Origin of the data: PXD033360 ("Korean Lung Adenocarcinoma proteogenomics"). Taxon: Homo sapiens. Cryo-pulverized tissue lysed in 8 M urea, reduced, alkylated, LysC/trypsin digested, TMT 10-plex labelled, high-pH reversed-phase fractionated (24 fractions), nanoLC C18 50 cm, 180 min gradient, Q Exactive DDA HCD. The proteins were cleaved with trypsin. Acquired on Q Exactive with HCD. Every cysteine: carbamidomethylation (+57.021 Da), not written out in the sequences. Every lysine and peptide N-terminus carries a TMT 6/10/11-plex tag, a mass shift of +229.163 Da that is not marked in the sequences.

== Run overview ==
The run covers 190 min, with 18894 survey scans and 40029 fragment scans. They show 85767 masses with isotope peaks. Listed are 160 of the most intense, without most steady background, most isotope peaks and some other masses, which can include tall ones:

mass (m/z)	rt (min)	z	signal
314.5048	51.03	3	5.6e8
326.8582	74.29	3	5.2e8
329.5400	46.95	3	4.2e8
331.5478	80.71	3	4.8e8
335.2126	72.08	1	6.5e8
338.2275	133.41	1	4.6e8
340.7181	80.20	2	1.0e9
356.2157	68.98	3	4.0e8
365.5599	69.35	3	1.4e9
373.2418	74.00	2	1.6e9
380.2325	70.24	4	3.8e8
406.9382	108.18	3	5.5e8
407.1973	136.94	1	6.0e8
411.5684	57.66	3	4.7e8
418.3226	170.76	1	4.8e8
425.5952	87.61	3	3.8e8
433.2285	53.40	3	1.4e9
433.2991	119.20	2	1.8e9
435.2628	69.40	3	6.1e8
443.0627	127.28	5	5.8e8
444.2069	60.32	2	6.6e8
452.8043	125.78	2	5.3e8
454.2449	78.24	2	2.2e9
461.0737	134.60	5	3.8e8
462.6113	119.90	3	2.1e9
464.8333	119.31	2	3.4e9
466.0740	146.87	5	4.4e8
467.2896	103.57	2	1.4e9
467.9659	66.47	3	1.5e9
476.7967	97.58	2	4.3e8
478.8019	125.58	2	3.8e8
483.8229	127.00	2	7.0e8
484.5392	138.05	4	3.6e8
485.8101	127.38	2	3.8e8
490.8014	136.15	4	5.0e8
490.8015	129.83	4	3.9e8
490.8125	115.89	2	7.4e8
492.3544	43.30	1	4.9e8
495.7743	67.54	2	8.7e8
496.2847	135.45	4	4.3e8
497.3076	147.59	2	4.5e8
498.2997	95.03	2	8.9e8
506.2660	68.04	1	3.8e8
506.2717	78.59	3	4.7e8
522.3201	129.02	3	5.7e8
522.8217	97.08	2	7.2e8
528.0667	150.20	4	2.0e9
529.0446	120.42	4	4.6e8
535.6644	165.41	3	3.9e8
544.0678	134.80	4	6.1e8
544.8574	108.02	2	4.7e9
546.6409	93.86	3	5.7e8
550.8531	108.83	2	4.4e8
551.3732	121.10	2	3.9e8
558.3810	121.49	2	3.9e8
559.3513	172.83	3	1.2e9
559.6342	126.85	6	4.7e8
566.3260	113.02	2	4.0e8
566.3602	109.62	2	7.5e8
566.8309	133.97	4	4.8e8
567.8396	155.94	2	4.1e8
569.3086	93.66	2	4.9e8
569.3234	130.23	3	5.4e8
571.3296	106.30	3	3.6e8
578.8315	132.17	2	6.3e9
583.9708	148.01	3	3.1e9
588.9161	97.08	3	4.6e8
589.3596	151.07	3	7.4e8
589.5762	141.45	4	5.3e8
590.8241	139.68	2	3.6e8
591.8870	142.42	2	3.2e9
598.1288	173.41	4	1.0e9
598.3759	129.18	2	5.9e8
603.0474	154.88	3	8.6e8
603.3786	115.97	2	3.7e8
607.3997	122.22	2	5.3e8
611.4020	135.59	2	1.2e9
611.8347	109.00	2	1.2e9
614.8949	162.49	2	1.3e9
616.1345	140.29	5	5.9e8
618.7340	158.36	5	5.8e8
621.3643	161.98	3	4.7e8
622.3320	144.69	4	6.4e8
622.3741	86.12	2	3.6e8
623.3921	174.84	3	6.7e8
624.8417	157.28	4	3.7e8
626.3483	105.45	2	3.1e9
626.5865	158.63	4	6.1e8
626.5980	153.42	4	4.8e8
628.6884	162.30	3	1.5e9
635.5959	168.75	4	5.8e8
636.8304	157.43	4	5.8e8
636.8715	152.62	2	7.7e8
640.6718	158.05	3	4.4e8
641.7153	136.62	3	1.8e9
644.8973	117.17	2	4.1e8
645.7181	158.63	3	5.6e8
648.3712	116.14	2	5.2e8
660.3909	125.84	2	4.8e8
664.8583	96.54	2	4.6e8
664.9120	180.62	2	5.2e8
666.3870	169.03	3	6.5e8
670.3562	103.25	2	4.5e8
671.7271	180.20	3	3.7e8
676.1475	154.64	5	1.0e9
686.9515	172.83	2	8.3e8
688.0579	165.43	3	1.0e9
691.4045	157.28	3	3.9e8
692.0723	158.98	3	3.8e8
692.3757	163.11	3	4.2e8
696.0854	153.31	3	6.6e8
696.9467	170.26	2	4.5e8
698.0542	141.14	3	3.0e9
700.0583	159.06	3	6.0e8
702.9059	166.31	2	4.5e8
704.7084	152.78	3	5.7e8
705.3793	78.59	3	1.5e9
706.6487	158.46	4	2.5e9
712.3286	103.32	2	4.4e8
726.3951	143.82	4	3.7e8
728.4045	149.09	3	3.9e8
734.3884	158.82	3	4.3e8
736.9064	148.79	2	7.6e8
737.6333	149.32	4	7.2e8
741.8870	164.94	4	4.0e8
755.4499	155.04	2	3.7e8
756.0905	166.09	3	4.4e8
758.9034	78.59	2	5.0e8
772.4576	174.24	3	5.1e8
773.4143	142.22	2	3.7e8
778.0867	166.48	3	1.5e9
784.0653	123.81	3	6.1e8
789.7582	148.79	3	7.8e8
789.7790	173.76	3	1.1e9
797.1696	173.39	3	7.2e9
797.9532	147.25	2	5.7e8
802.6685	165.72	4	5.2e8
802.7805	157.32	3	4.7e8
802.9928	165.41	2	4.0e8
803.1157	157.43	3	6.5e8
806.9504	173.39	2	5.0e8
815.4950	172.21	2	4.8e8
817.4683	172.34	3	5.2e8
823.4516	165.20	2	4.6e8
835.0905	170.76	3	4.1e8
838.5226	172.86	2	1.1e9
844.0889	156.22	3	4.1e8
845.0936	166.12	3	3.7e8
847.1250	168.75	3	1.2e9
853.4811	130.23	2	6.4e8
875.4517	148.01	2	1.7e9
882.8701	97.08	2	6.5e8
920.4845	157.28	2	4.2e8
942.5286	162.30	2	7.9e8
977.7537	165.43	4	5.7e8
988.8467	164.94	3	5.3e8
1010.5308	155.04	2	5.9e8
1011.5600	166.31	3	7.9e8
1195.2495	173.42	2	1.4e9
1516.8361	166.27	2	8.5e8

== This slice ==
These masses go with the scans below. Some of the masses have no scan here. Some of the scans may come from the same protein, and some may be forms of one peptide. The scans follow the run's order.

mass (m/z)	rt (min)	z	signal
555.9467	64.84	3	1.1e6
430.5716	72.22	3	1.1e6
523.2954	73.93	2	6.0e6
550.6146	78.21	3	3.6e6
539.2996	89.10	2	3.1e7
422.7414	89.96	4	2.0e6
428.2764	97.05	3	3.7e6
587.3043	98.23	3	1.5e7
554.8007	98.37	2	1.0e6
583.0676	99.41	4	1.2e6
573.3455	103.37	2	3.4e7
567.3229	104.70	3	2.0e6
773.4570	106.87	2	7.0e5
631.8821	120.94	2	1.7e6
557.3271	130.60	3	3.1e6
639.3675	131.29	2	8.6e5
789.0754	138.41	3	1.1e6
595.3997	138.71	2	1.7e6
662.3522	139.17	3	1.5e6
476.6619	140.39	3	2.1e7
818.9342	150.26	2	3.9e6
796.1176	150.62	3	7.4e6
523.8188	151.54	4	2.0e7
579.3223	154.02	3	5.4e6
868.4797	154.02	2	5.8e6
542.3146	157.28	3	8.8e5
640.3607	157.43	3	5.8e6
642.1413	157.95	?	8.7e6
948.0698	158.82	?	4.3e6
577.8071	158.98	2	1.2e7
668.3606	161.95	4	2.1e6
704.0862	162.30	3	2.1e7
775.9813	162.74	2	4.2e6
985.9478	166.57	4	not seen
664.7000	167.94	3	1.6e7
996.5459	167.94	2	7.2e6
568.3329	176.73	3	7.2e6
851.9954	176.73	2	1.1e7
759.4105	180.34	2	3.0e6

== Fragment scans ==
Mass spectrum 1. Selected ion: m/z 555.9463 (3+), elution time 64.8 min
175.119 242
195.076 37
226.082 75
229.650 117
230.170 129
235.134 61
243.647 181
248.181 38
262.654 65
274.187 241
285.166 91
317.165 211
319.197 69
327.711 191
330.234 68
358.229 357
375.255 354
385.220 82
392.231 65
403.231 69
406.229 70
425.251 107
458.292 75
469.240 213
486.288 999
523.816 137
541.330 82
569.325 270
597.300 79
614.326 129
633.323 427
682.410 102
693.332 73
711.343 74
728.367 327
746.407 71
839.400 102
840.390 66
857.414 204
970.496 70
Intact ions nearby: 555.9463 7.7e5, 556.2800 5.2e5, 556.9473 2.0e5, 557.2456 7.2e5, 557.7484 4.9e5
Fragment assignments: {"y1+": 175.12, "y2+": 274.19, "b1+": 358.23, "b2+": 486.29, "b3+": 633.32, "b4+": 746.41, "b3-CH4SO+": 569.33, "b4-CH4SO+": 682.41, "a1+": 330.23, "a2+": 458.29, "cleaved tag": 230.17}
Call: QQM(+15.99)LEWEMAVR (98%)

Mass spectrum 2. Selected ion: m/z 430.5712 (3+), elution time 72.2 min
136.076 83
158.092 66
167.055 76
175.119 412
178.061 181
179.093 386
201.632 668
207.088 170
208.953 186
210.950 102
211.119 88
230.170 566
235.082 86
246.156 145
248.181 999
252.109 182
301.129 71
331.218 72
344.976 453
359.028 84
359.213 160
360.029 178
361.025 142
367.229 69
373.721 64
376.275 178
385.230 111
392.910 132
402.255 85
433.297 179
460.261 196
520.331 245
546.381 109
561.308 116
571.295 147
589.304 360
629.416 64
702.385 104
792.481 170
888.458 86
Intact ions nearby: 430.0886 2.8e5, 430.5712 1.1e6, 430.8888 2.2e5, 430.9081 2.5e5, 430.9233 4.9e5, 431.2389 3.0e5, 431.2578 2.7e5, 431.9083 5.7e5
Fragment assignments: {"y1+": 175.12, "y2+": 331.22, "y3+": 402.26, "y3++": 201.63, "b1+": 359.21, "b2+": 460.26, "b3+": 589.30, "b4+": 702.39, "b6+": 888.46, "y1-NH3+": 158.09, "y3-NH3+": 385.23, "b3-H2O+": 571.30, "a3+": 561.31, "cleaved tag": 230.17}
Call: ETELADARR (99%)

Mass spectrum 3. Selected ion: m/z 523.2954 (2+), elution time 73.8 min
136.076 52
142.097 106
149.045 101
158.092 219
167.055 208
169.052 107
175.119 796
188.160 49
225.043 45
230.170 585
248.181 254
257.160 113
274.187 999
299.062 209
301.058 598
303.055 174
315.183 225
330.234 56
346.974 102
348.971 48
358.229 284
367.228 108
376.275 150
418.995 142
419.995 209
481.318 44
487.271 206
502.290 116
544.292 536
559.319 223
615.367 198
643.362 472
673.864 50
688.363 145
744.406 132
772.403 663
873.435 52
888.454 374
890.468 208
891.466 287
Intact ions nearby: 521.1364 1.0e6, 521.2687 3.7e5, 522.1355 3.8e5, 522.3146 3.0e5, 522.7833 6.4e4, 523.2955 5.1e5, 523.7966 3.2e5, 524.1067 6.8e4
Fragment assignments: {"y1+": 175.12, "y2+": 274.19, "y5+": 559.32, "y6+": 688.36, "b1+": 358.23, "b2+": 487.27, "b3+": 544.29, "b4+": 643.36, "b5+": 772.40, "y1-NH3+": 158.09, "y2-NH3+": 257.16, "a1+": 330.23, "a4+": 615.37, "a5+": 744.41, "cleaved tag": 230.17}
Call: QEGVEVR (99%)

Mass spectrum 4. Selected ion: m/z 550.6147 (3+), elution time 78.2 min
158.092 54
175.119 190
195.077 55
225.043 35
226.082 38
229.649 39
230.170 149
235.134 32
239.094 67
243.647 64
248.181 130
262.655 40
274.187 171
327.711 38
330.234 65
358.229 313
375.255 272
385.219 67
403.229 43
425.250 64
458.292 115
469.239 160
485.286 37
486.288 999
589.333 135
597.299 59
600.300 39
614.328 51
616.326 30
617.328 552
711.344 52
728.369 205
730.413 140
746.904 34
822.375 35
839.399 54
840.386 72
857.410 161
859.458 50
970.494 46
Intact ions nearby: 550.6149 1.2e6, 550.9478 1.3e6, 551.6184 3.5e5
Relative to scan 1, this peptide measures about 15.99 Da lighter. Shared peaks include scan 1's b1+, b2+, y1+ and y2+. Moved by the same mass: that scan's b3+ to 617.33, b4+ to 730.41.
Fragment assignments: {"y1+": 175.12, "y2+": 274.19, "b1+": 358.23, "b2+": 486.29, "b3+": 617.33, "b4+": 730.41, "b5+": 859.46, "y1-NH3+": 158.09, "b3-NH3+": 600.30, "a1+": 330.23, "a2+": 458.29, "a3+": 589.33, "cleaved tag": 230.17}
Call: QQMLEWEMAVR (99%)

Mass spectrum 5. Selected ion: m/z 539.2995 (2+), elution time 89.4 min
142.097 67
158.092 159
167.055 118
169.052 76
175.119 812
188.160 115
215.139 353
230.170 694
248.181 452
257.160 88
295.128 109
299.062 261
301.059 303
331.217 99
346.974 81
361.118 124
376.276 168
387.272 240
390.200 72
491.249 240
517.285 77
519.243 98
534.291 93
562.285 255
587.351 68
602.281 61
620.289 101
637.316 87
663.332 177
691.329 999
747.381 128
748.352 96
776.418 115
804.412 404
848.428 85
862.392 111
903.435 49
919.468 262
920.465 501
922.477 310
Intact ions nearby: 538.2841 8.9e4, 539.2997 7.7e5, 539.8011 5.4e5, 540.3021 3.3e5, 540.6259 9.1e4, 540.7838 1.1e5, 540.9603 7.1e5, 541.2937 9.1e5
Fragment assignments: {"y1+": 175.12, "y3+": 387.27, "y5+": 587.35, "y6+": 747.38, "b1+": 331.22, "b2+": 491.25, "b3+": 562.29, "b4+": 691.33, "b5+": 804.41, "y1-NH3+": 158.09, "y2-NH3+": 257.16, "a3+": 534.29, "a4+": 663.33, "a5+": 776.42, "internal-CAE": 361.12, "cleaved tag": 230.17}
Call: TCAELVR (99%)

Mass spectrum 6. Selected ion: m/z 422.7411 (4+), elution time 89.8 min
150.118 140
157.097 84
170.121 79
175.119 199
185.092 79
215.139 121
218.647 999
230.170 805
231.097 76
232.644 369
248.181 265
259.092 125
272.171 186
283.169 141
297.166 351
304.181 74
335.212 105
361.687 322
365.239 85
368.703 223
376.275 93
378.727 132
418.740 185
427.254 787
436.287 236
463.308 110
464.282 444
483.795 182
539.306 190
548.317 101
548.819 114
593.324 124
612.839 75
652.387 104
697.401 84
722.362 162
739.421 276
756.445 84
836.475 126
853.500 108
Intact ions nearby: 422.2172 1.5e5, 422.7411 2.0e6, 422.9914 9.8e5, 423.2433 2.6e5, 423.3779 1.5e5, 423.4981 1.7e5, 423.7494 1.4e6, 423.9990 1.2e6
Fragment assignments: {"y1+": 175.12, "y2+": 272.17, "y5++": 335.21, "y6+": 756.45, "y6++": 378.73, "y7+": 853.50, "y7++": 427.25, "y8++": 483.80, "y9++": 548.32, "y10++": 612.84, "b2+": 464.28, "b2++": 232.64, "b3+": 593.32, "b3++": 297.17, "b4+": 722.36, "b4++": 361.69, "y4-NH3+": 539.31, "y5-NH3+": 652.39, "y6-NH3+": 739.42, "y7-NH3+": 836.48, "y7-NH3++": 418.74, "a2+": 436.29, "internal-PS-CO": 157.10, "internal-PS": 185.09, "internal-EE-CO": 231.10, "internal-EE": 259.09, "cleaved tag": 230.17, "y9++ 13C": 548.82}
Call: PHEELPSLQRPR (99%)

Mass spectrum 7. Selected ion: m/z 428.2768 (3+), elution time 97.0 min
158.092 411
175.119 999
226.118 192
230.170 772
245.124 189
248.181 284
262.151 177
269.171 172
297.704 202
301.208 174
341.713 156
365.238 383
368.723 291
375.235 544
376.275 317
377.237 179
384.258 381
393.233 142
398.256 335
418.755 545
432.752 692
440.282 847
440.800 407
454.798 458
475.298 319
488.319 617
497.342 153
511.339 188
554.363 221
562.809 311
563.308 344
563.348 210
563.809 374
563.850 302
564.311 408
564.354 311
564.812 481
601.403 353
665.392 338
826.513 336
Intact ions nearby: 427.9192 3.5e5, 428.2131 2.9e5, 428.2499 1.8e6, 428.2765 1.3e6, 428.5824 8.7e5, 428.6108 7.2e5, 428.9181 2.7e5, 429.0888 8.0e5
Fragment assignments: {"y1+": 175.12, "y2+": 262.15, "y3+": 375.24, "y4+": 488.32, "y5+": 601.40, "y6++": 365.24, "y7+": 826.51, "b1+": 301.21, "b3+": 554.36, "b4++": 341.71, "b5++": 398.26, "b6++": 454.80, "b7++": 511.34, "y1-NH3+": 158.09, "y2-NH3+": 245.12, "b2-NH3+": 440.28, "b3-NH3++": 269.17, "b4-NH3+": 665.39, "internal-PQ": 226.12, "cleaved tag": 230.17}
Call: ARPQLILSR (99%)

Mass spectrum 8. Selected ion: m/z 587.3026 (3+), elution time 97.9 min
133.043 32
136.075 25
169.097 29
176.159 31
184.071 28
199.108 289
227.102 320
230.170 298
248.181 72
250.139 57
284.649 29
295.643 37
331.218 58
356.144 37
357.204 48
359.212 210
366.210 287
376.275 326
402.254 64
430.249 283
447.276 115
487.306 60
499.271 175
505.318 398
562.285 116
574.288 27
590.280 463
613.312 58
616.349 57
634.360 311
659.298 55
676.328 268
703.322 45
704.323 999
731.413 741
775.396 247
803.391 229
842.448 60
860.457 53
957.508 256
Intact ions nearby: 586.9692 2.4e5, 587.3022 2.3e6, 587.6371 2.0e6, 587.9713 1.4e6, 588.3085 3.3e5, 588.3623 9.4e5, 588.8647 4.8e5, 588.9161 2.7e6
Fragment assignments: {"y1+": 376.28, "y2+": 505.32, "y3+": 634.36, "y4+": 731.41, "y4++": 366.21, "y5+": 860.46, "y6+": 957.51, "b1+": 359.21, "b2+": 430.25, "b3+": 590.28, "b4+": 704.32, "b5+": 803.39, "y2-H2O+": 487.31, "y3-H2O+": 616.35, "y4-H2O++": 357.20, "y5-H2O+": 842.45, "a1+": 331.22, "a2+": 402.25, "a3+": 562.29, "a4+": 676.33, "a5+": 775.40, "internal-PE-CO": 199.11, "internal-PE": 227.10, "internal-EPE": 356.14, "immonium C(cam)": 133.04, "cleaved tag": 230.17}
Call: EACNVPEPEEK (99%)

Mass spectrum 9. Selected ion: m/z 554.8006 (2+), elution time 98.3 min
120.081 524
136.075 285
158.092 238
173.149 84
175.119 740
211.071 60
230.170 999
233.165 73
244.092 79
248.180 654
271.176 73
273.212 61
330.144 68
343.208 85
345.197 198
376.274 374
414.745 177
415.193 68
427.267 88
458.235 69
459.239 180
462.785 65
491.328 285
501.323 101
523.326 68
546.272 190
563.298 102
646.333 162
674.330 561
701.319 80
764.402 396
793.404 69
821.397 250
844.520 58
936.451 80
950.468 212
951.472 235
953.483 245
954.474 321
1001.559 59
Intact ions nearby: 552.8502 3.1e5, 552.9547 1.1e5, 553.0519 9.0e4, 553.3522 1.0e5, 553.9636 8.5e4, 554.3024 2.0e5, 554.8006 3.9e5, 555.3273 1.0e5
Fragment assignments: {"y1+": 175.12, "y6+": 764.40, "b1+": 345.20, "b2+": 459.24, "b3+": 546.27, "b4+": 674.33, "b5+": 821.40, "y1-NH3+": 158.09, "y2-NH3+": 271.18, "a4+": 646.33, "a5+": 793.40, "immonium F": 120.08, "cleaved tag": 230.17}
Call: DNSQFLR (85%)

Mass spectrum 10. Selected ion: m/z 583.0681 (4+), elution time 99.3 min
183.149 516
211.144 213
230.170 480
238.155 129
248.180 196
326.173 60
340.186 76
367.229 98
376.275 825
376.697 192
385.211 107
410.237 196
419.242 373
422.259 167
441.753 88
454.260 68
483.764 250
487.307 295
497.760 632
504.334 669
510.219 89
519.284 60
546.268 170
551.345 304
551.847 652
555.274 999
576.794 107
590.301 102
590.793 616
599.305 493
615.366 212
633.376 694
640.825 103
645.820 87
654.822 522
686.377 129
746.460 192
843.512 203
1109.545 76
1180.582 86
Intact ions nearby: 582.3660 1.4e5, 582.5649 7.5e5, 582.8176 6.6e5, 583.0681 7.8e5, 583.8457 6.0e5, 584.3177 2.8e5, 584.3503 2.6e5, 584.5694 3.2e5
Fragment assignments: {"y1+": 376.28, "y2+": 504.33, "y3+": 633.38, "y4+": 746.46, "y5+": 843.51, "y5++": 422.26, "b1+": 367.23, "b2+": 454.26, "y2-NH3+": 487.31, "y3-H2O+": 615.37, "b4-H2O++": 326.17, "b8-CH4SO+": 1109.55, "b9-CH4SO+": 1180.58, "internal-PLE": 340.19, "internal-AQLP": 410.24, "cleaved tag": 230.17}
Call: HSQSM(+15.99)IEDAQLPLEQK selected as M+1 (85%)

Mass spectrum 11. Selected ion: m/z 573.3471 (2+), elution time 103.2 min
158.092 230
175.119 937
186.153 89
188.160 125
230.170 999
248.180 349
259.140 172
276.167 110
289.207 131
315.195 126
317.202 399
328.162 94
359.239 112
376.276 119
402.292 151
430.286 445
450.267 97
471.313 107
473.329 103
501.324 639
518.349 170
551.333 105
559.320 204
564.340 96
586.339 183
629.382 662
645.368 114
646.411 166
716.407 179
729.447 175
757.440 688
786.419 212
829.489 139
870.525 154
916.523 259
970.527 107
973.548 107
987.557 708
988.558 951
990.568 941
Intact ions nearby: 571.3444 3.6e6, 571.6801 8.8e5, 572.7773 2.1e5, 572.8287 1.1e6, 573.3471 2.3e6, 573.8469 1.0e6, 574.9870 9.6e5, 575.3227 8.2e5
Fragment assignments: {"y1+": 175.12, "y2+": 276.17, "y5+": 645.37, "y6+": 716.41, "y7+": 829.49, "b1+": 317.20, "b2+": 430.29, "b3+": 501.32, "b4+": 629.38, "b5+": 757.44, "b6+": 870.53, "y1-NH3+": 158.09, "y2-NH3+": 259.14, "a1+": 289.21, "a2+": 402.29, "a3+": 473.33, "a5+": 729.45, "precursor-H2O++": 564.34, "internal-AQQ": 328.16, "cleaved tag": 230.17}
Call: SLAQQLTR (99%)

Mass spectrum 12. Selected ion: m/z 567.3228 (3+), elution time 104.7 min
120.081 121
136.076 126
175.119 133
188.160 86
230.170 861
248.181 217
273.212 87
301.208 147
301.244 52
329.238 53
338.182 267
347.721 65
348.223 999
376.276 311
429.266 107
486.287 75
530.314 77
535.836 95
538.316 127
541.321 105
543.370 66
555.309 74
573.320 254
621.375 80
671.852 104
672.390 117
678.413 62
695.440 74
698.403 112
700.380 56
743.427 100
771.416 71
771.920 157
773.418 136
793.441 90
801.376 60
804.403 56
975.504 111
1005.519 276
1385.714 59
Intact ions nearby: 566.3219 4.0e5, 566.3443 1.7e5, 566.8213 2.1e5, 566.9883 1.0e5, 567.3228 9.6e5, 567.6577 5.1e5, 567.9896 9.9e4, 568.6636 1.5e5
Fragment assignments: {"y1+": 376.28, "y3+": 695.44, "y3++": 348.22, "y10++": 700.38, "b1+": 301.21, "b2+": 429.27, "b3+": 486.29, "b4+": 573.32, "b5+": 672.39, "b6+": 743.43, "b8+": 1005.52, "y3-NH3+": 678.41, "y4-NH3+": 793.44, "b4-H2O+": 555.31, "a1+": 273.21, "immonium F": 120.08, "immonium Y": 136.08, "cleaved tag": 230.17}
Call: AQGSVAFDYRK (99%)

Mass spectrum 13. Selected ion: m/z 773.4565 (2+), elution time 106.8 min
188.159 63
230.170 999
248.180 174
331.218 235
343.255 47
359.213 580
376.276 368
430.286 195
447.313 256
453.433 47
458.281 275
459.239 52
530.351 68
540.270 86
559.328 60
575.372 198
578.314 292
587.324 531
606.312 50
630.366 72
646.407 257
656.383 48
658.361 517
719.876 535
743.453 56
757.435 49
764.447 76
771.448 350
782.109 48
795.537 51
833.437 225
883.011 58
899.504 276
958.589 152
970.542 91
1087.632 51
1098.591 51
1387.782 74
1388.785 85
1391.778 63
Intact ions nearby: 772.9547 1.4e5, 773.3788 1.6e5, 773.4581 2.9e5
Fragment assignments: {"y1+": 376.28, "y2+": 447.31, "y3+": 575.37, "y4+": 646.41, "y7+": 958.59, "y8+": 1087.63, "b1+": 359.21, "b2+": 458.28, "b3+": 587.32, "b4+": 658.36, "b5+": 771.45, "b6+": 899.50, "b7+": 970.54, "b8+": 1098.59, "y5-NH3+": 757.44, "a1+": 331.22, "a2+": 430.29, "a3+": 559.33, "a4+": 630.37, "a5+": 743.45, "precursor-NH3++": 764.45, "cleaved tag": 230.17}
Call: EVEAIQAQAK selected as M+1 (99%)

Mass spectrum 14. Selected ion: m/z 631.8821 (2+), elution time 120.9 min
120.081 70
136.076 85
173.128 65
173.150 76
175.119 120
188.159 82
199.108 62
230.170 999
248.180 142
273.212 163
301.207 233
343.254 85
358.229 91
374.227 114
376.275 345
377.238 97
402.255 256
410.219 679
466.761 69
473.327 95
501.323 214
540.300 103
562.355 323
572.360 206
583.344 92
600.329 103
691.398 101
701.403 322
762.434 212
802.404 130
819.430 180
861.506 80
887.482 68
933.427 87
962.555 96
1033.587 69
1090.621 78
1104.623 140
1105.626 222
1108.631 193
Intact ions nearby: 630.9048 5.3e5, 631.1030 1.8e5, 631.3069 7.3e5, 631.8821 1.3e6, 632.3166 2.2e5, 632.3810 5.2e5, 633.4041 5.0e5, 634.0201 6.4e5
Fragment assignments: {"y1+": 376.28, "y2+": 562.36, "y3+": 691.40, "y4+": 762.43, "y5+": 861.51, "y6+": 962.56, "b1+": 301.21, "b2+": 402.26, "b3+": 501.32, "b4+": 572.36, "b5+": 701.40, "b6+": 887.48, "a1+": 273.21, "a3+": 473.33, "cleaved tag": 230.17}
Call: ATVAEWK (99%)

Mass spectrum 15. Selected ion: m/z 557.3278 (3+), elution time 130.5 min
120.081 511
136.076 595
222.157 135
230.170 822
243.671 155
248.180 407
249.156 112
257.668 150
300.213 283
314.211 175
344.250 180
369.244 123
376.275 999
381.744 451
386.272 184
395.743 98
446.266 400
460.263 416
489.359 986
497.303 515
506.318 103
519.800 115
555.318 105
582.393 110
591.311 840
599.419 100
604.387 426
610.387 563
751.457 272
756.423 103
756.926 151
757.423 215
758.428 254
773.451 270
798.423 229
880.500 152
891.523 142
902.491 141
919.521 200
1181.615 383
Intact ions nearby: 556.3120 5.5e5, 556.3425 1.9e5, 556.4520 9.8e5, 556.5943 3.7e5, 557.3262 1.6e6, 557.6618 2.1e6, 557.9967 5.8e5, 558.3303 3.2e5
Fragment assignments: {"y1+": 376.28, "y2+": 489.36, "y3+": 604.39, "y4+": 751.46, "y5+": 880.50, "b1+": 386.27, "b2++": 257.67, "b3++": 314.21, "b4++": 395.74, "b5+": 919.52, "b5++": 460.26, "b7+": 1181.62, "b7++": 591.31, "b2-NH3+": 497.30, "b2-NH3++": 249.16, "b3-NH3+": 610.39, "b4-NH3+": 773.45, "b5-NH3+": 902.49, "a3+": 599.42, "a5+": 891.52, "immonium F": 120.08, "immonium Y": 136.08, "cleaved tag": 230.17}
Call: RQLYEFDIK (99%)

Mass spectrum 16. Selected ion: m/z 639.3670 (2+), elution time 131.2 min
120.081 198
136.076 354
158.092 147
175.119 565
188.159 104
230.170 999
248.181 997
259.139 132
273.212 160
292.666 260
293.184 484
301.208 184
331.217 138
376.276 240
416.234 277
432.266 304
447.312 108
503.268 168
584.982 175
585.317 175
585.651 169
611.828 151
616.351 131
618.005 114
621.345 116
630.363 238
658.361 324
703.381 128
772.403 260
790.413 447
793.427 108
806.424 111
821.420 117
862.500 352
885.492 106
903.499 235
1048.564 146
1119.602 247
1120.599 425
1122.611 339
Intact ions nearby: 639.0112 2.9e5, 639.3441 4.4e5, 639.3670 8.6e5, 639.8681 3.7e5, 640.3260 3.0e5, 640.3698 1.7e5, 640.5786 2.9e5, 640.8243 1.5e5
Fragment assignments: {"y1+": 175.12, "y8+": 862.50, "b1+": 301.21, "b2+": 416.23, "b3+": 503.27, "b4+": 616.35, "b5+": 703.38, "b6+": 790.41, "b7+": 903.50, "y1-NH3+": 158.09, "y2-NH3+": 259.14, "b6-H2O+": 772.40, "b7-H2O+": 885.49, "a1+": 273.21, "precursor-H2O++": 630.36, "cleaved tag": 230.17}
Call: ADSLSSLVTR (99%)

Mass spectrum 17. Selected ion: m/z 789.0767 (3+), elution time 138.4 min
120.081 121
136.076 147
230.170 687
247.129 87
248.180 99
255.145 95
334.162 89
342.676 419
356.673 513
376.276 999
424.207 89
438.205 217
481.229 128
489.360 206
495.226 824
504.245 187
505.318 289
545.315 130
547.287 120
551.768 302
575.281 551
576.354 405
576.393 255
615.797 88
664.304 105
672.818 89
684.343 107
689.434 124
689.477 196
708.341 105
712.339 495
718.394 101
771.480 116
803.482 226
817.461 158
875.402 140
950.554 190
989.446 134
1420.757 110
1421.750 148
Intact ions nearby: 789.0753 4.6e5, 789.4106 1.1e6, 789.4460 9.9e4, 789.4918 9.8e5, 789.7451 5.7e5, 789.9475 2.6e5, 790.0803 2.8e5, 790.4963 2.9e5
Fragment assignments: {"y1+": 376.28, "y2+": 505.32, "y3+": 576.35, "y4+": 689.43, "y5+": 803.48, "y6+": 950.55, "b2+": 504.25, "b3+": 575.28, "b4+": 712.34, "b4++": 356.67, "b5+": 875.40, "b5++": 438.21, "b6+": 989.45, "b6++": 495.23, "b7++": 551.77, "b8++": 615.80, "b9++": 672.82, "b10++": 708.34, "b9-NH3++": 664.30, "a3+": 547.29, "a4+": 684.34, "immonium F": 120.08, "immonium Y": 136.08, "cleaved tag": 230.17}
Call: CNAHYNLQNAFNLAEK (99%)

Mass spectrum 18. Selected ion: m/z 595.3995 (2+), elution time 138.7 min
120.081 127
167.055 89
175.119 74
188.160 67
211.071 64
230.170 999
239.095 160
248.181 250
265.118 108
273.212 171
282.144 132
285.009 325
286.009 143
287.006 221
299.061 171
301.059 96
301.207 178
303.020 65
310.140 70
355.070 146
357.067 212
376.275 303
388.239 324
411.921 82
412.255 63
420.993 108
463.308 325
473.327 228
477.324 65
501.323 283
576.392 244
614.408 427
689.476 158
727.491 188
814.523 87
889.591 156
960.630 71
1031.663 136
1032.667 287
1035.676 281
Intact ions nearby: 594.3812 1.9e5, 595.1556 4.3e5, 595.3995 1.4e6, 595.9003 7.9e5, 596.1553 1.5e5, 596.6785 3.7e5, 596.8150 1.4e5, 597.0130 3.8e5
Fragment assignments: {"y1+": 376.28, "y2+": 463.31, "y3+": 576.39, "y4+": 689.48, "y6+": 889.59, "b1+": 301.21, "b2+": 388.24, "b3+": 501.32, "b4+": 614.41, "b5+": 727.49, "b6+": 814.52, "a1+": 273.21, "a3+": 473.33, "cleaved tag": 230.17}
Call: ASILLSK (90%); or ASLLLSK (5%)
I/L variants: identical fragment masses.

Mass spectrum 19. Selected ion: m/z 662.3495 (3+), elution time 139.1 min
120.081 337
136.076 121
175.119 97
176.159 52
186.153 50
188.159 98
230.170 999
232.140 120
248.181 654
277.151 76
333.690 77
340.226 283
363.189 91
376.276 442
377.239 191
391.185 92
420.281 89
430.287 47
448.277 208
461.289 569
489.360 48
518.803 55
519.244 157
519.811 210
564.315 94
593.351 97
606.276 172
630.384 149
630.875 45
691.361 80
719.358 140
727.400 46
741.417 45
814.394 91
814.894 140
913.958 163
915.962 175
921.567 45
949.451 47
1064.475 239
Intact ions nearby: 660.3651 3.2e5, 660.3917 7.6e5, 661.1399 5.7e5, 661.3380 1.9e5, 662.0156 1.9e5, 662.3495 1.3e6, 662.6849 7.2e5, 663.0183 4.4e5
Fragment assignments: {"y1+": 376.28, "y3++": 340.23, "y5+": 921.57, "y5++": 461.29, "y6++": 518.80, "b2+": 519.24, "b3+": 606.28, "b4+": 719.36, "b6+": 949.45, "b7+": 1064.48, "a4+": 691.36, "immonium F": 120.08, "cleaved tag": 230.17}
Call: CQ(+0.98)SLTEDLEFRK (99%)

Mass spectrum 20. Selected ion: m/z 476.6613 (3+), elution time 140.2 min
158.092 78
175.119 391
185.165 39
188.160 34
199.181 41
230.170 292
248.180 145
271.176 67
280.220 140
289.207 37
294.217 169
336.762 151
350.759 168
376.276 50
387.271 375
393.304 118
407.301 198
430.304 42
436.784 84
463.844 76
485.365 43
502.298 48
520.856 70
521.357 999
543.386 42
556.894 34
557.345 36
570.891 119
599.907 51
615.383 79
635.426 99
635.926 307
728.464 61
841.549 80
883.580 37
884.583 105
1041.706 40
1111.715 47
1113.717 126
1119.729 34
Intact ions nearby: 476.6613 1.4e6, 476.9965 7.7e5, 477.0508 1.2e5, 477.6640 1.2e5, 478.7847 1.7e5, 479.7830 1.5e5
Fragment assignments: {"y1+": 175.12, "y3+": 387.27, "y4+": 502.30, "y5+": 615.38, "y6+": 728.46, "y7+": 841.55, "b1++": 294.22, "b2++": 350.76, "b3++": 407.30, "b4++": 463.84, "b5+": 1041.71, "b5++": 521.36, "b6++": 570.89, "y1-NH3+": 158.09, "y2-NH3+": 271.18, "cleaved tag": 230.17}
Call: KLIIDVIR (99%)

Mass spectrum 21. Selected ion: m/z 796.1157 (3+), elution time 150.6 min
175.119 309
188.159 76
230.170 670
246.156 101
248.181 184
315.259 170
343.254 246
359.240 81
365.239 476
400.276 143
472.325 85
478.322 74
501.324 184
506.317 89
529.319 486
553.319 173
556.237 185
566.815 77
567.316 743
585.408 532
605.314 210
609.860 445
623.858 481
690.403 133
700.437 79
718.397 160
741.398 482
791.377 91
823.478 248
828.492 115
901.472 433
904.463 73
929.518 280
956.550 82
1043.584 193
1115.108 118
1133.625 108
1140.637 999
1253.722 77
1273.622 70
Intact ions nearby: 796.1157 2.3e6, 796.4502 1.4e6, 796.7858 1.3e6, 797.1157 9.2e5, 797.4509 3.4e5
Fragment assignments: no assignments
Call: unidentified

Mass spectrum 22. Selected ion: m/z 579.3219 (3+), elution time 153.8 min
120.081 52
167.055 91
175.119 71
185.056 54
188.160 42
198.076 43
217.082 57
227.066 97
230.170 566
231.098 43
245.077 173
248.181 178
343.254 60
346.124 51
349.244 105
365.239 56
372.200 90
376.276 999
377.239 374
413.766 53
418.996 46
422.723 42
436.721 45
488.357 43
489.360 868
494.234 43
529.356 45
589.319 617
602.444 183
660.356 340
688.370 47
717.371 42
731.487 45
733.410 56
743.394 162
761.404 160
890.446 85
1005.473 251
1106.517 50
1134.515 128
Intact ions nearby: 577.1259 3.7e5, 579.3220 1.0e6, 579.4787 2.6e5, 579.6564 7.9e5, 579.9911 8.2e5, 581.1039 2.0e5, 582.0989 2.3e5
Fragment assignments: {"y1+": 376.28, "y2+": 489.36, "y3+": 602.44, "y4+": 731.49, "b1+": 377.24, "b3+": 589.32, "b4+": 660.36, "b5+": 761.40, "b6+": 890.45, "b7+": 1005.47, "b8+": 1134.52, "b5-H2O+": 743.39, "a1+": 349.24, "a5+": 733.41, "a8+": 1106.52, "internal-ED-CO": 217.08, "internal-ED-H2O": 227.07, "internal-TE": 231.10, "internal-ED": 245.08, "internal-TED": 346.12, "immonium F": 120.08, "cleaved tag": 230.17}
Call: FPDATEDELLK (99%)

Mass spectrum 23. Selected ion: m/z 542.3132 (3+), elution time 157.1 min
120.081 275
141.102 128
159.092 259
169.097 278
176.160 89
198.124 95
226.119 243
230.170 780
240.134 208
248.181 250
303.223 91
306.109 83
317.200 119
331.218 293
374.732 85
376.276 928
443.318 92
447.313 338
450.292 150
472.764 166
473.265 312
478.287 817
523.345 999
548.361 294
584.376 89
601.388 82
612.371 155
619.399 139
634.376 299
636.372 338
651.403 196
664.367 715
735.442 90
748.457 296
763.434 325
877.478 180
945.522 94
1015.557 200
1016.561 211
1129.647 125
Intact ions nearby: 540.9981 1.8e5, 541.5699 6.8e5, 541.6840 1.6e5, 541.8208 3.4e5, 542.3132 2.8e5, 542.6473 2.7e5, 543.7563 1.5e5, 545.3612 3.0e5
Fragment assignments: {"y1+": 376.28, "y2+": 523.35, "y3+": 651.40, "y4+": 748.46, "y4++": 374.73, "b1+": 331.22, "b2+": 478.29, "b3+": 664.37, "b4+": 763.43, "b5+": 877.48, "y3-NH3+": 634.38, "a1+": 303.22, "a2+": 450.29, "a3+": 636.37, "a4+": 735.44, "internal-PQ-CO": 198.12, "internal-PQ": 226.12, "immonium F": 120.08, "immonium W": 159.09, "cleaved tag": 230.17}
Call: TFWVNPQFK (99%)

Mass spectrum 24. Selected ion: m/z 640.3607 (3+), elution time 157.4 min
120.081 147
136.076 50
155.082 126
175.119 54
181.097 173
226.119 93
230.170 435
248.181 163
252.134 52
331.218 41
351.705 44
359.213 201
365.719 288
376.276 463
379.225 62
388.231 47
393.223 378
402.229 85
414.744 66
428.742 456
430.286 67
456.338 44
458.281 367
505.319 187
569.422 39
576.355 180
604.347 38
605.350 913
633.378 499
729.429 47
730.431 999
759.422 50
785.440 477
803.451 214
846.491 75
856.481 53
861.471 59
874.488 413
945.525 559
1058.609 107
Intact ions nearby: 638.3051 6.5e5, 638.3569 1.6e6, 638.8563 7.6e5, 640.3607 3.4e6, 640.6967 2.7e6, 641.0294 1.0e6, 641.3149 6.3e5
Fragment assignments: {"y1+": 376.28, "y2+": 505.32, "y3+": 576.36, "y4+": 633.38, "y5+": 730.43, "y5++": 365.72, "y6+": 861.47, "b1+": 359.21, "b2+": 458.28, "b3+": 605.35, "b5+": 803.45, "b6+": 874.49, "b7+": 945.53, "b8+": 1058.61, "b5-H2O+": 785.44, "b6-H2O+": 856.48, "a1+": 331.22, "a2+": 430.29, "a6+": 846.49, "internal-PG": 155.08, "internal-PGA": 226.12, "immonium F": 120.08, "cleaved tag": 230.17}
Call: EVFPTAALMPGAEK (99%)

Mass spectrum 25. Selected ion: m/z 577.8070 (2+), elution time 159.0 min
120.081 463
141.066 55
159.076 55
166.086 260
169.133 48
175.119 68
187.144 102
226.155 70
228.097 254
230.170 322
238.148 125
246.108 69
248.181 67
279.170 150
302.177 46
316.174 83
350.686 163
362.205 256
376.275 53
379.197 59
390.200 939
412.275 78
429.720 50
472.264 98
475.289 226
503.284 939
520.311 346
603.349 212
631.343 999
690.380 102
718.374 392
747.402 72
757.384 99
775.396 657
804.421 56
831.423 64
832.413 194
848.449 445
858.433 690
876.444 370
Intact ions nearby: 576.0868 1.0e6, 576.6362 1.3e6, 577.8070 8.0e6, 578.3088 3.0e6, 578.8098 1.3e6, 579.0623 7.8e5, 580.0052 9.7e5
Fragment assignments: {"y1+": 166.09, "y2+": 279.17, "b1+": 390.20, "b2+": 503.28, "b3+": 631.34, "b4+": 718.37, "b5+": 775.40, "b6+": 876.44, "y7-H2O+": 747.40, "b5-H2O+": 757.38, "b6-H2O+": 858.43, "a1+": 362.21, "a2+": 475.29, "a3+": 603.35, "a4+": 690.38, "a6+": 848.45, "internal-GT-H2O": 141.07, "internal-GT": 159.08, "internal-SGT-H2O": 228.10, "internal-SGT": 246.11, "immonium F": 120.08, "cleaved tag": 230.17}
Call: CLQSGTLF (99%)

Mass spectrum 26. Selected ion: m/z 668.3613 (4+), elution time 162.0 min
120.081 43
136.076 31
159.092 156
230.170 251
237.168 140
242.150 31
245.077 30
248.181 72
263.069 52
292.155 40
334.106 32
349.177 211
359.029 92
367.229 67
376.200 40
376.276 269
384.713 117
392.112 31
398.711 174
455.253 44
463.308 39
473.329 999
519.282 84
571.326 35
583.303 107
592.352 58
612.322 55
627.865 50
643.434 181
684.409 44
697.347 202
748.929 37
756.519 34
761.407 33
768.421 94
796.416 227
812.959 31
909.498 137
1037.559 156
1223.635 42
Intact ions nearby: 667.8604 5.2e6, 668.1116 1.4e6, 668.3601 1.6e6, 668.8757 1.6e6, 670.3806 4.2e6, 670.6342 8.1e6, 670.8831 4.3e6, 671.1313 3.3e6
Fragment assignments: {"y1+": 376.28, "y2+": 473.33, "y2++": 237.17, "y4+": 643.43, "y5+": 756.52, "b1+": 367.23, "b3+": 583.30, "b3++": 292.16, "b4+": 697.35, "b4++": 349.18, "immonium W": 159.09, "cleaved tag": 230.17}
Call: HTDNTVQWLRAM(+15.99)ESIGLPK (55%)

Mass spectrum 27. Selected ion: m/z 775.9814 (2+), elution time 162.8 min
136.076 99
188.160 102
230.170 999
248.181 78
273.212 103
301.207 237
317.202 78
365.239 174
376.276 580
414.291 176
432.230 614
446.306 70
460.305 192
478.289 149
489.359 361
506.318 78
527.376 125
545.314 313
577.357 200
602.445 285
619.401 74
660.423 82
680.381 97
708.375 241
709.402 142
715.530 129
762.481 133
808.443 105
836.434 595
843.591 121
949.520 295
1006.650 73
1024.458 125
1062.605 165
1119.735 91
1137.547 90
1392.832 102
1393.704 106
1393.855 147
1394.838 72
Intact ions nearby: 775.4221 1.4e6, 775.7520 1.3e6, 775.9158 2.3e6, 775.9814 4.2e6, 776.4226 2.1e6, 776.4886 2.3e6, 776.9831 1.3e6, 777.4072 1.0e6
Fragment assignments: {"y1+": 376.28, "y2+": 489.36, "y3+": 602.45, "y4+": 715.53, "y5+": 843.59, "y6+": 1006.65, "y7+": 1119.74, "b1+": 317.20, "b2+": 432.23, "b3+": 545.31, "b4+": 708.38, "b5+": 836.43, "b6+": 949.52, "b7+": 1062.61, "a4+": 680.38, "a5+": 808.44, "immonium Y": 136.08, "cleaved tag": 230.17}
Call: SDLYQIILK (99%)

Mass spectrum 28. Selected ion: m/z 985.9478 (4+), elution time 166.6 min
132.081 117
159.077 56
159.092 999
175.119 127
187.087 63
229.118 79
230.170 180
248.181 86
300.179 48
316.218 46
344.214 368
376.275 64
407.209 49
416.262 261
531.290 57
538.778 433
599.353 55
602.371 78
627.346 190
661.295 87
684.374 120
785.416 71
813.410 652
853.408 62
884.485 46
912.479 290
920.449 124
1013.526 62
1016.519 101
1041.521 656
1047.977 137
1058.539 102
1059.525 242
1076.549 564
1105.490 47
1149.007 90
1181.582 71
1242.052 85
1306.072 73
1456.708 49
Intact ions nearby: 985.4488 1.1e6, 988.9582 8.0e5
Fragment assignments: {"y1+": 175.12, "y3+": 416.26, "y4+": 531.29, "y8+": 1076.55, "y8++": 538.78, "y17++": 1047.98, "y18++": 1105.49, "y19++": 1149.01, "y20++": 1242.05, "y22++": 1306.07, "b1+": 344.21, "b3+": 627.35, "b4+": 684.37, "b5+": 813.41, "b6+": 912.48, "b7+": 1041.52, "b11+": 1456.71, "y8-H2O+": 1058.54, "y8-NH3+": 1059.53, "a1+": 316.22, "a3+": 599.35, "a5+": 785.42, "a6+": 884.49, "a7+": 1013.53, "internal-TG": 159.08, "internal-EV": 229.12, "internal-PYERD": 661.30, "immonium W": 159.09, "cleaved tag": 230.17}
Call: NPWGEVEWTGAWSDSSSEWNNVDPYERDQLR selected as M+2 (90%)

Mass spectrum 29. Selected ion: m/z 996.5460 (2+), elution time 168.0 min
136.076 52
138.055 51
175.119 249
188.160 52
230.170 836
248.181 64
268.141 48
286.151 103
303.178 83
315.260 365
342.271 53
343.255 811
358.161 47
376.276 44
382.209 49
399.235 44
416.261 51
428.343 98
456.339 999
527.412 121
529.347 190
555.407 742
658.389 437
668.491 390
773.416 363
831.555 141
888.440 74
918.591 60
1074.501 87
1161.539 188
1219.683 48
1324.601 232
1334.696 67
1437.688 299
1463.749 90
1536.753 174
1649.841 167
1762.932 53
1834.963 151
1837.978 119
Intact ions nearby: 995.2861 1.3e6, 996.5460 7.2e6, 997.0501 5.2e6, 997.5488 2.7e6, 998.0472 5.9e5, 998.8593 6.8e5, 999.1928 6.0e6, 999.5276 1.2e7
Fragment assignments: {"y1+": 175.12, "y2+": 303.18, "y3+": 416.26, "y4+": 529.35, "y5+": 658.39, "y6+": 773.42, "y7+": 888.44, "y9+": 1074.50, "y10+": 1161.54, "y11+": 1324.60, "y12+": 1437.69, "y13+": 1536.75, "y14+": 1649.84, "b1+": 343.26, "b2+": 456.34, "b3+": 555.41, "b4+": 668.49, "b5+": 831.56, "b6+": 918.59, "b9+": 1219.68, "b10+": 1334.70, "b11+": 1463.75, "y2-NH3+": 286.15, "y3-NH3+": 399.24, "a1+": 315.26, "a2+": 428.34, "a3+": 527.41, "internal-DEL": 358.16, "immonium Y": 136.08, "cleaved tag": 230.17}
Call: LLVLYSGEDDELLQR (99%)

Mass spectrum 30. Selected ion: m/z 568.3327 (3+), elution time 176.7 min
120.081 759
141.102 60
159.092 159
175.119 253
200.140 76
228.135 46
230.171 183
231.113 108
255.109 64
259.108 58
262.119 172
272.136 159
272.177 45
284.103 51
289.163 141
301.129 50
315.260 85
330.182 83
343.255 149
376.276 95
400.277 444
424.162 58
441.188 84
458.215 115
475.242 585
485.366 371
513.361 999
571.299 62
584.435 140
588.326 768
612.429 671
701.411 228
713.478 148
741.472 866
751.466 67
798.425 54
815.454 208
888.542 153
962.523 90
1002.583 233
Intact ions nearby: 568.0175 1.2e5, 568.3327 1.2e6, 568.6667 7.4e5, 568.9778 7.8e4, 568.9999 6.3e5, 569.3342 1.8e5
Fragment assignments: {"y1+": 175.12, "y2+": 289.16, "y3+": 475.24, "y4+": 588.33, "y5+": 701.41, "y6+": 815.45, "y7+": 962.52, "b1+": 343.26, "b2+": 400.28, "b3+": 513.36, "b4+": 612.43, "b5+": 741.47, "b6+": 888.54, "b7+": 1002.58, "y2-NH3+": 272.14, "y3-NH3+": 458.22, "y4-NH3+": 571.30, "y6-NH3+": 798.43, "a1+": 315.26, "a3+": 485.37, "a4+": 584.44, "a5+": 713.48, "internal-NI-CO": 200.14, "internal-NI": 228.14, "internal-FN": 262.12, "internal-WN": 301.13, "immonium F": 120.08, "immonium W": 159.09, "cleaved tag": 230.17}
Call: LGLVEFNILWNR (99%)

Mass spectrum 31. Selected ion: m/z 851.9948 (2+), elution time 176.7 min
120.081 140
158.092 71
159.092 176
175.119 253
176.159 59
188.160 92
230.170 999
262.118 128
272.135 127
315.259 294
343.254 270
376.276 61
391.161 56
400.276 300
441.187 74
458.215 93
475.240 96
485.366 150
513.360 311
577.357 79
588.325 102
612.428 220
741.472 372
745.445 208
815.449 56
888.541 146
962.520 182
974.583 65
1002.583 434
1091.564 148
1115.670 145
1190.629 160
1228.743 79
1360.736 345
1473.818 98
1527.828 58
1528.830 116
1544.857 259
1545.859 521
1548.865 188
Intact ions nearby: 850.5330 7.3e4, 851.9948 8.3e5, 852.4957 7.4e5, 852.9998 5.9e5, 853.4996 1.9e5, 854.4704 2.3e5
The same neutral mass as scan 30, in a different charge state and at about the same time. Recurring here: that scan's b5+, b6+, b7+, y1+, y3+, y4+, y6+ and y7+.
Fragment assignments: {"y1+": 175.12, "y3+": 475.24, "y4+": 588.33, "y6+": 815.45, "y7+": 962.52, "y8+": 1091.56, "y9+": 1190.63, "y11+": 1360.74, "b1+": 343.25, "b2+": 400.28, "b3+": 513.36, "b4+": 612.43, "b5+": 741.47, "b6+": 888.54, "b7+": 1002.58, "b8+": 1115.67, "b9+": 1228.74, "y1-NH3+": 158.09, "y2-NH3+": 272.14, "y3-NH3+": 458.22, "a1+": 315.26, "a3+": 485.37, "a7+": 974.58, "internal-FN": 262.12, "internal-EFN": 391.16, "immonium F": 120.08, "immonium W": 159.09, "cleaved tag": 230.17}
Call: LGLVEFNILWNR (99%)

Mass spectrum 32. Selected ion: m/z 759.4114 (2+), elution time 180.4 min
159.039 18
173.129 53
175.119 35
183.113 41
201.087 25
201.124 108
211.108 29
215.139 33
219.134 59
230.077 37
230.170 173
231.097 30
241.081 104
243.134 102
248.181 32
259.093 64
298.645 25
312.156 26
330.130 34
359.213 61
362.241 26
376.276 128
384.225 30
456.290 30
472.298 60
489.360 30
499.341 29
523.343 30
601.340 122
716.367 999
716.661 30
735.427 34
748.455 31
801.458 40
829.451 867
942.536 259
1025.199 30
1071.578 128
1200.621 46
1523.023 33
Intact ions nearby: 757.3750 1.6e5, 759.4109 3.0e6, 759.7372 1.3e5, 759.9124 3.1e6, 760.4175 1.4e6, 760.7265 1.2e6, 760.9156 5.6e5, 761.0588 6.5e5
Fragment assignments: {"y2+": 219.13, "b1+": 359.21, "b2+": 472.30, "b3+": 601.34, "b4+": 716.37, "b5+": 829.45, "b6+": 942.54, "b7+": 1071.58, "b8+": 1200.62, "y2-H2O+": 201.12, "a5+": 801.46, "internal-IE-CO": 215.14, "internal-EE-CO": 231.10, "internal-EE-H2O": 241.08, "internal-IE": 243.13, "internal-EE": 259.09, "cleaved tag": 230.17}
Call: EIEDIIEEVTV (99%)

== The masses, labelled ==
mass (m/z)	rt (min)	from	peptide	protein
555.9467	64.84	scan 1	QQM(+15.99)LEWEMAVR	SPTBN2
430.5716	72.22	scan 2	ETELADARR	LMNB1
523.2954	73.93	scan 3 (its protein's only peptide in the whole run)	QEGVEVR	UXS1 (rests on one peptide)
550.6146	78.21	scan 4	QQMLEWEMAVR	SPTBN2
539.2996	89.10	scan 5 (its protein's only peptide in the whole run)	TCAELVR	NIT1 (rests on one peptide)
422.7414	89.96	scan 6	PHEELPSLQRPR	IQGAP2
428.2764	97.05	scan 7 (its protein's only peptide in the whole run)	ARPQLILSR	NOL9 (rests on one peptide)
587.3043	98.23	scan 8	EACNVPEPEEK	IQGAP2
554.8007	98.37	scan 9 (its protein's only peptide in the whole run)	DNSQFLR	ADAP2 (rests on one peptide)
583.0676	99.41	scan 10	HSQSM(+15.99)IEDAQLPLEQK selected as M+1	IQGAP2
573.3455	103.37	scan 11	SLAQQLTR	LAMC2
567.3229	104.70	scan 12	AQGSVAFDYRK	SPTBN2
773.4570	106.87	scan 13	EVEAIQAQAK selected as M+1	SPTBN2
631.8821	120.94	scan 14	ATVAEWK	SPTBN2
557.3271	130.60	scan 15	RQLYEFDIK	GNS
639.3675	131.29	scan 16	ADSLSSLVTR	LAMC2
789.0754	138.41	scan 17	CNAHYNLQNAFNLAEK	SPTBN2
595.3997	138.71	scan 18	ASILLSK	UNC45A (or a close relative)
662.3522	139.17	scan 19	CQ(+0.98)SLTEDLEFRK	LMNB1
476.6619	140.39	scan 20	KLIIDVIR	IQGAP2
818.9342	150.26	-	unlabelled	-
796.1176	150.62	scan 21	unlabelled	-
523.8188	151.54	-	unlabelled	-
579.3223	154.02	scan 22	FPDATEDELLK	IQGAP2
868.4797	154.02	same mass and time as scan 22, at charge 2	FPDATEDELLK	IQGAP2
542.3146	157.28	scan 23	TFWVNPQFK	CAPN1
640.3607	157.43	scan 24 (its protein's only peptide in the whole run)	EVFPTAALMPGAEK	PUDP (rests on one peptide)
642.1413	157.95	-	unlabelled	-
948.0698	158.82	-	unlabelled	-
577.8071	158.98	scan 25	CLQSGTLF	CAPN1
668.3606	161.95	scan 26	HTDNTVQWLRAM(+15.99)ESIGLPK (uncertain)	IQGAP2, if the peptide is right
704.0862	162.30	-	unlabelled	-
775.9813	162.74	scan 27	SDLYQIILK	CAPN1
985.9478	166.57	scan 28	NPWGEVEWTGAWSDSSSEWNNVDPYERDQLR selected as M+2	CAPN1
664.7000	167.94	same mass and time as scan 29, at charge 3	LLVLYSGEDDELLQR	UNC45A
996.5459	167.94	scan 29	LLVLYSGEDDELLQR	UNC45A
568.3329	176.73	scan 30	LGLVEFNILWNR	CAPN1
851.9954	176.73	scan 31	LGLVEFNILWNR	CAPN1
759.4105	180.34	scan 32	EIEDIIEEVTV	IQGAP2

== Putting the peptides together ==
- Scans 1, 4, 12, 13, 14 and 17: 5 peptides of Spectrin beta chain, non-erythrocytic 2 (SPTBN2, O15020). These scans cover residues 231-246, 1425-1435, 1438-1447, 1770-1776 and 2281-2291 of its 2390 residues.
- Scans 2 and 19: 2 peptides of Lamin-B1 (LMNB1, P20700). These scans cover residues 83-91 and 198-209 of its 586 residues.
- Scans 6, 8, 10, 20, 22 and 32: 6 peptides of Ras GTPase-activating-like protein IQGAP2 (IQGAP2, Q13576). These scans cover residues 2-13, 639-649, 1088-1098, 1181-1191, 1305-1312 and 1355-1370 of its 1575 residues. Scan 26 may belong here too.
- Scans 11 and 16: 2 peptides of Laminin subunit gamma-2 (LAMC2, Q13753). These scans cover residues 825-832 and 878-887 of its 1193 residues.
- Scans 18 and 29: 2 peptides of Protein unc-45 homolog A (UNC45A, Q9H3U1). These scans cover residues 371-377 and 822-836 of its 944 residues. 1 of the peptides could also come from a close relative.
- Scans 23, 25, 27, 28, 30 and 31: 5 peptides of Calpain-1 catalytic subunit (CAPN1, P07384). These scans cover residues 49-56, 232-240, 296-326, 390-398 and 605-616 of its 714 residues.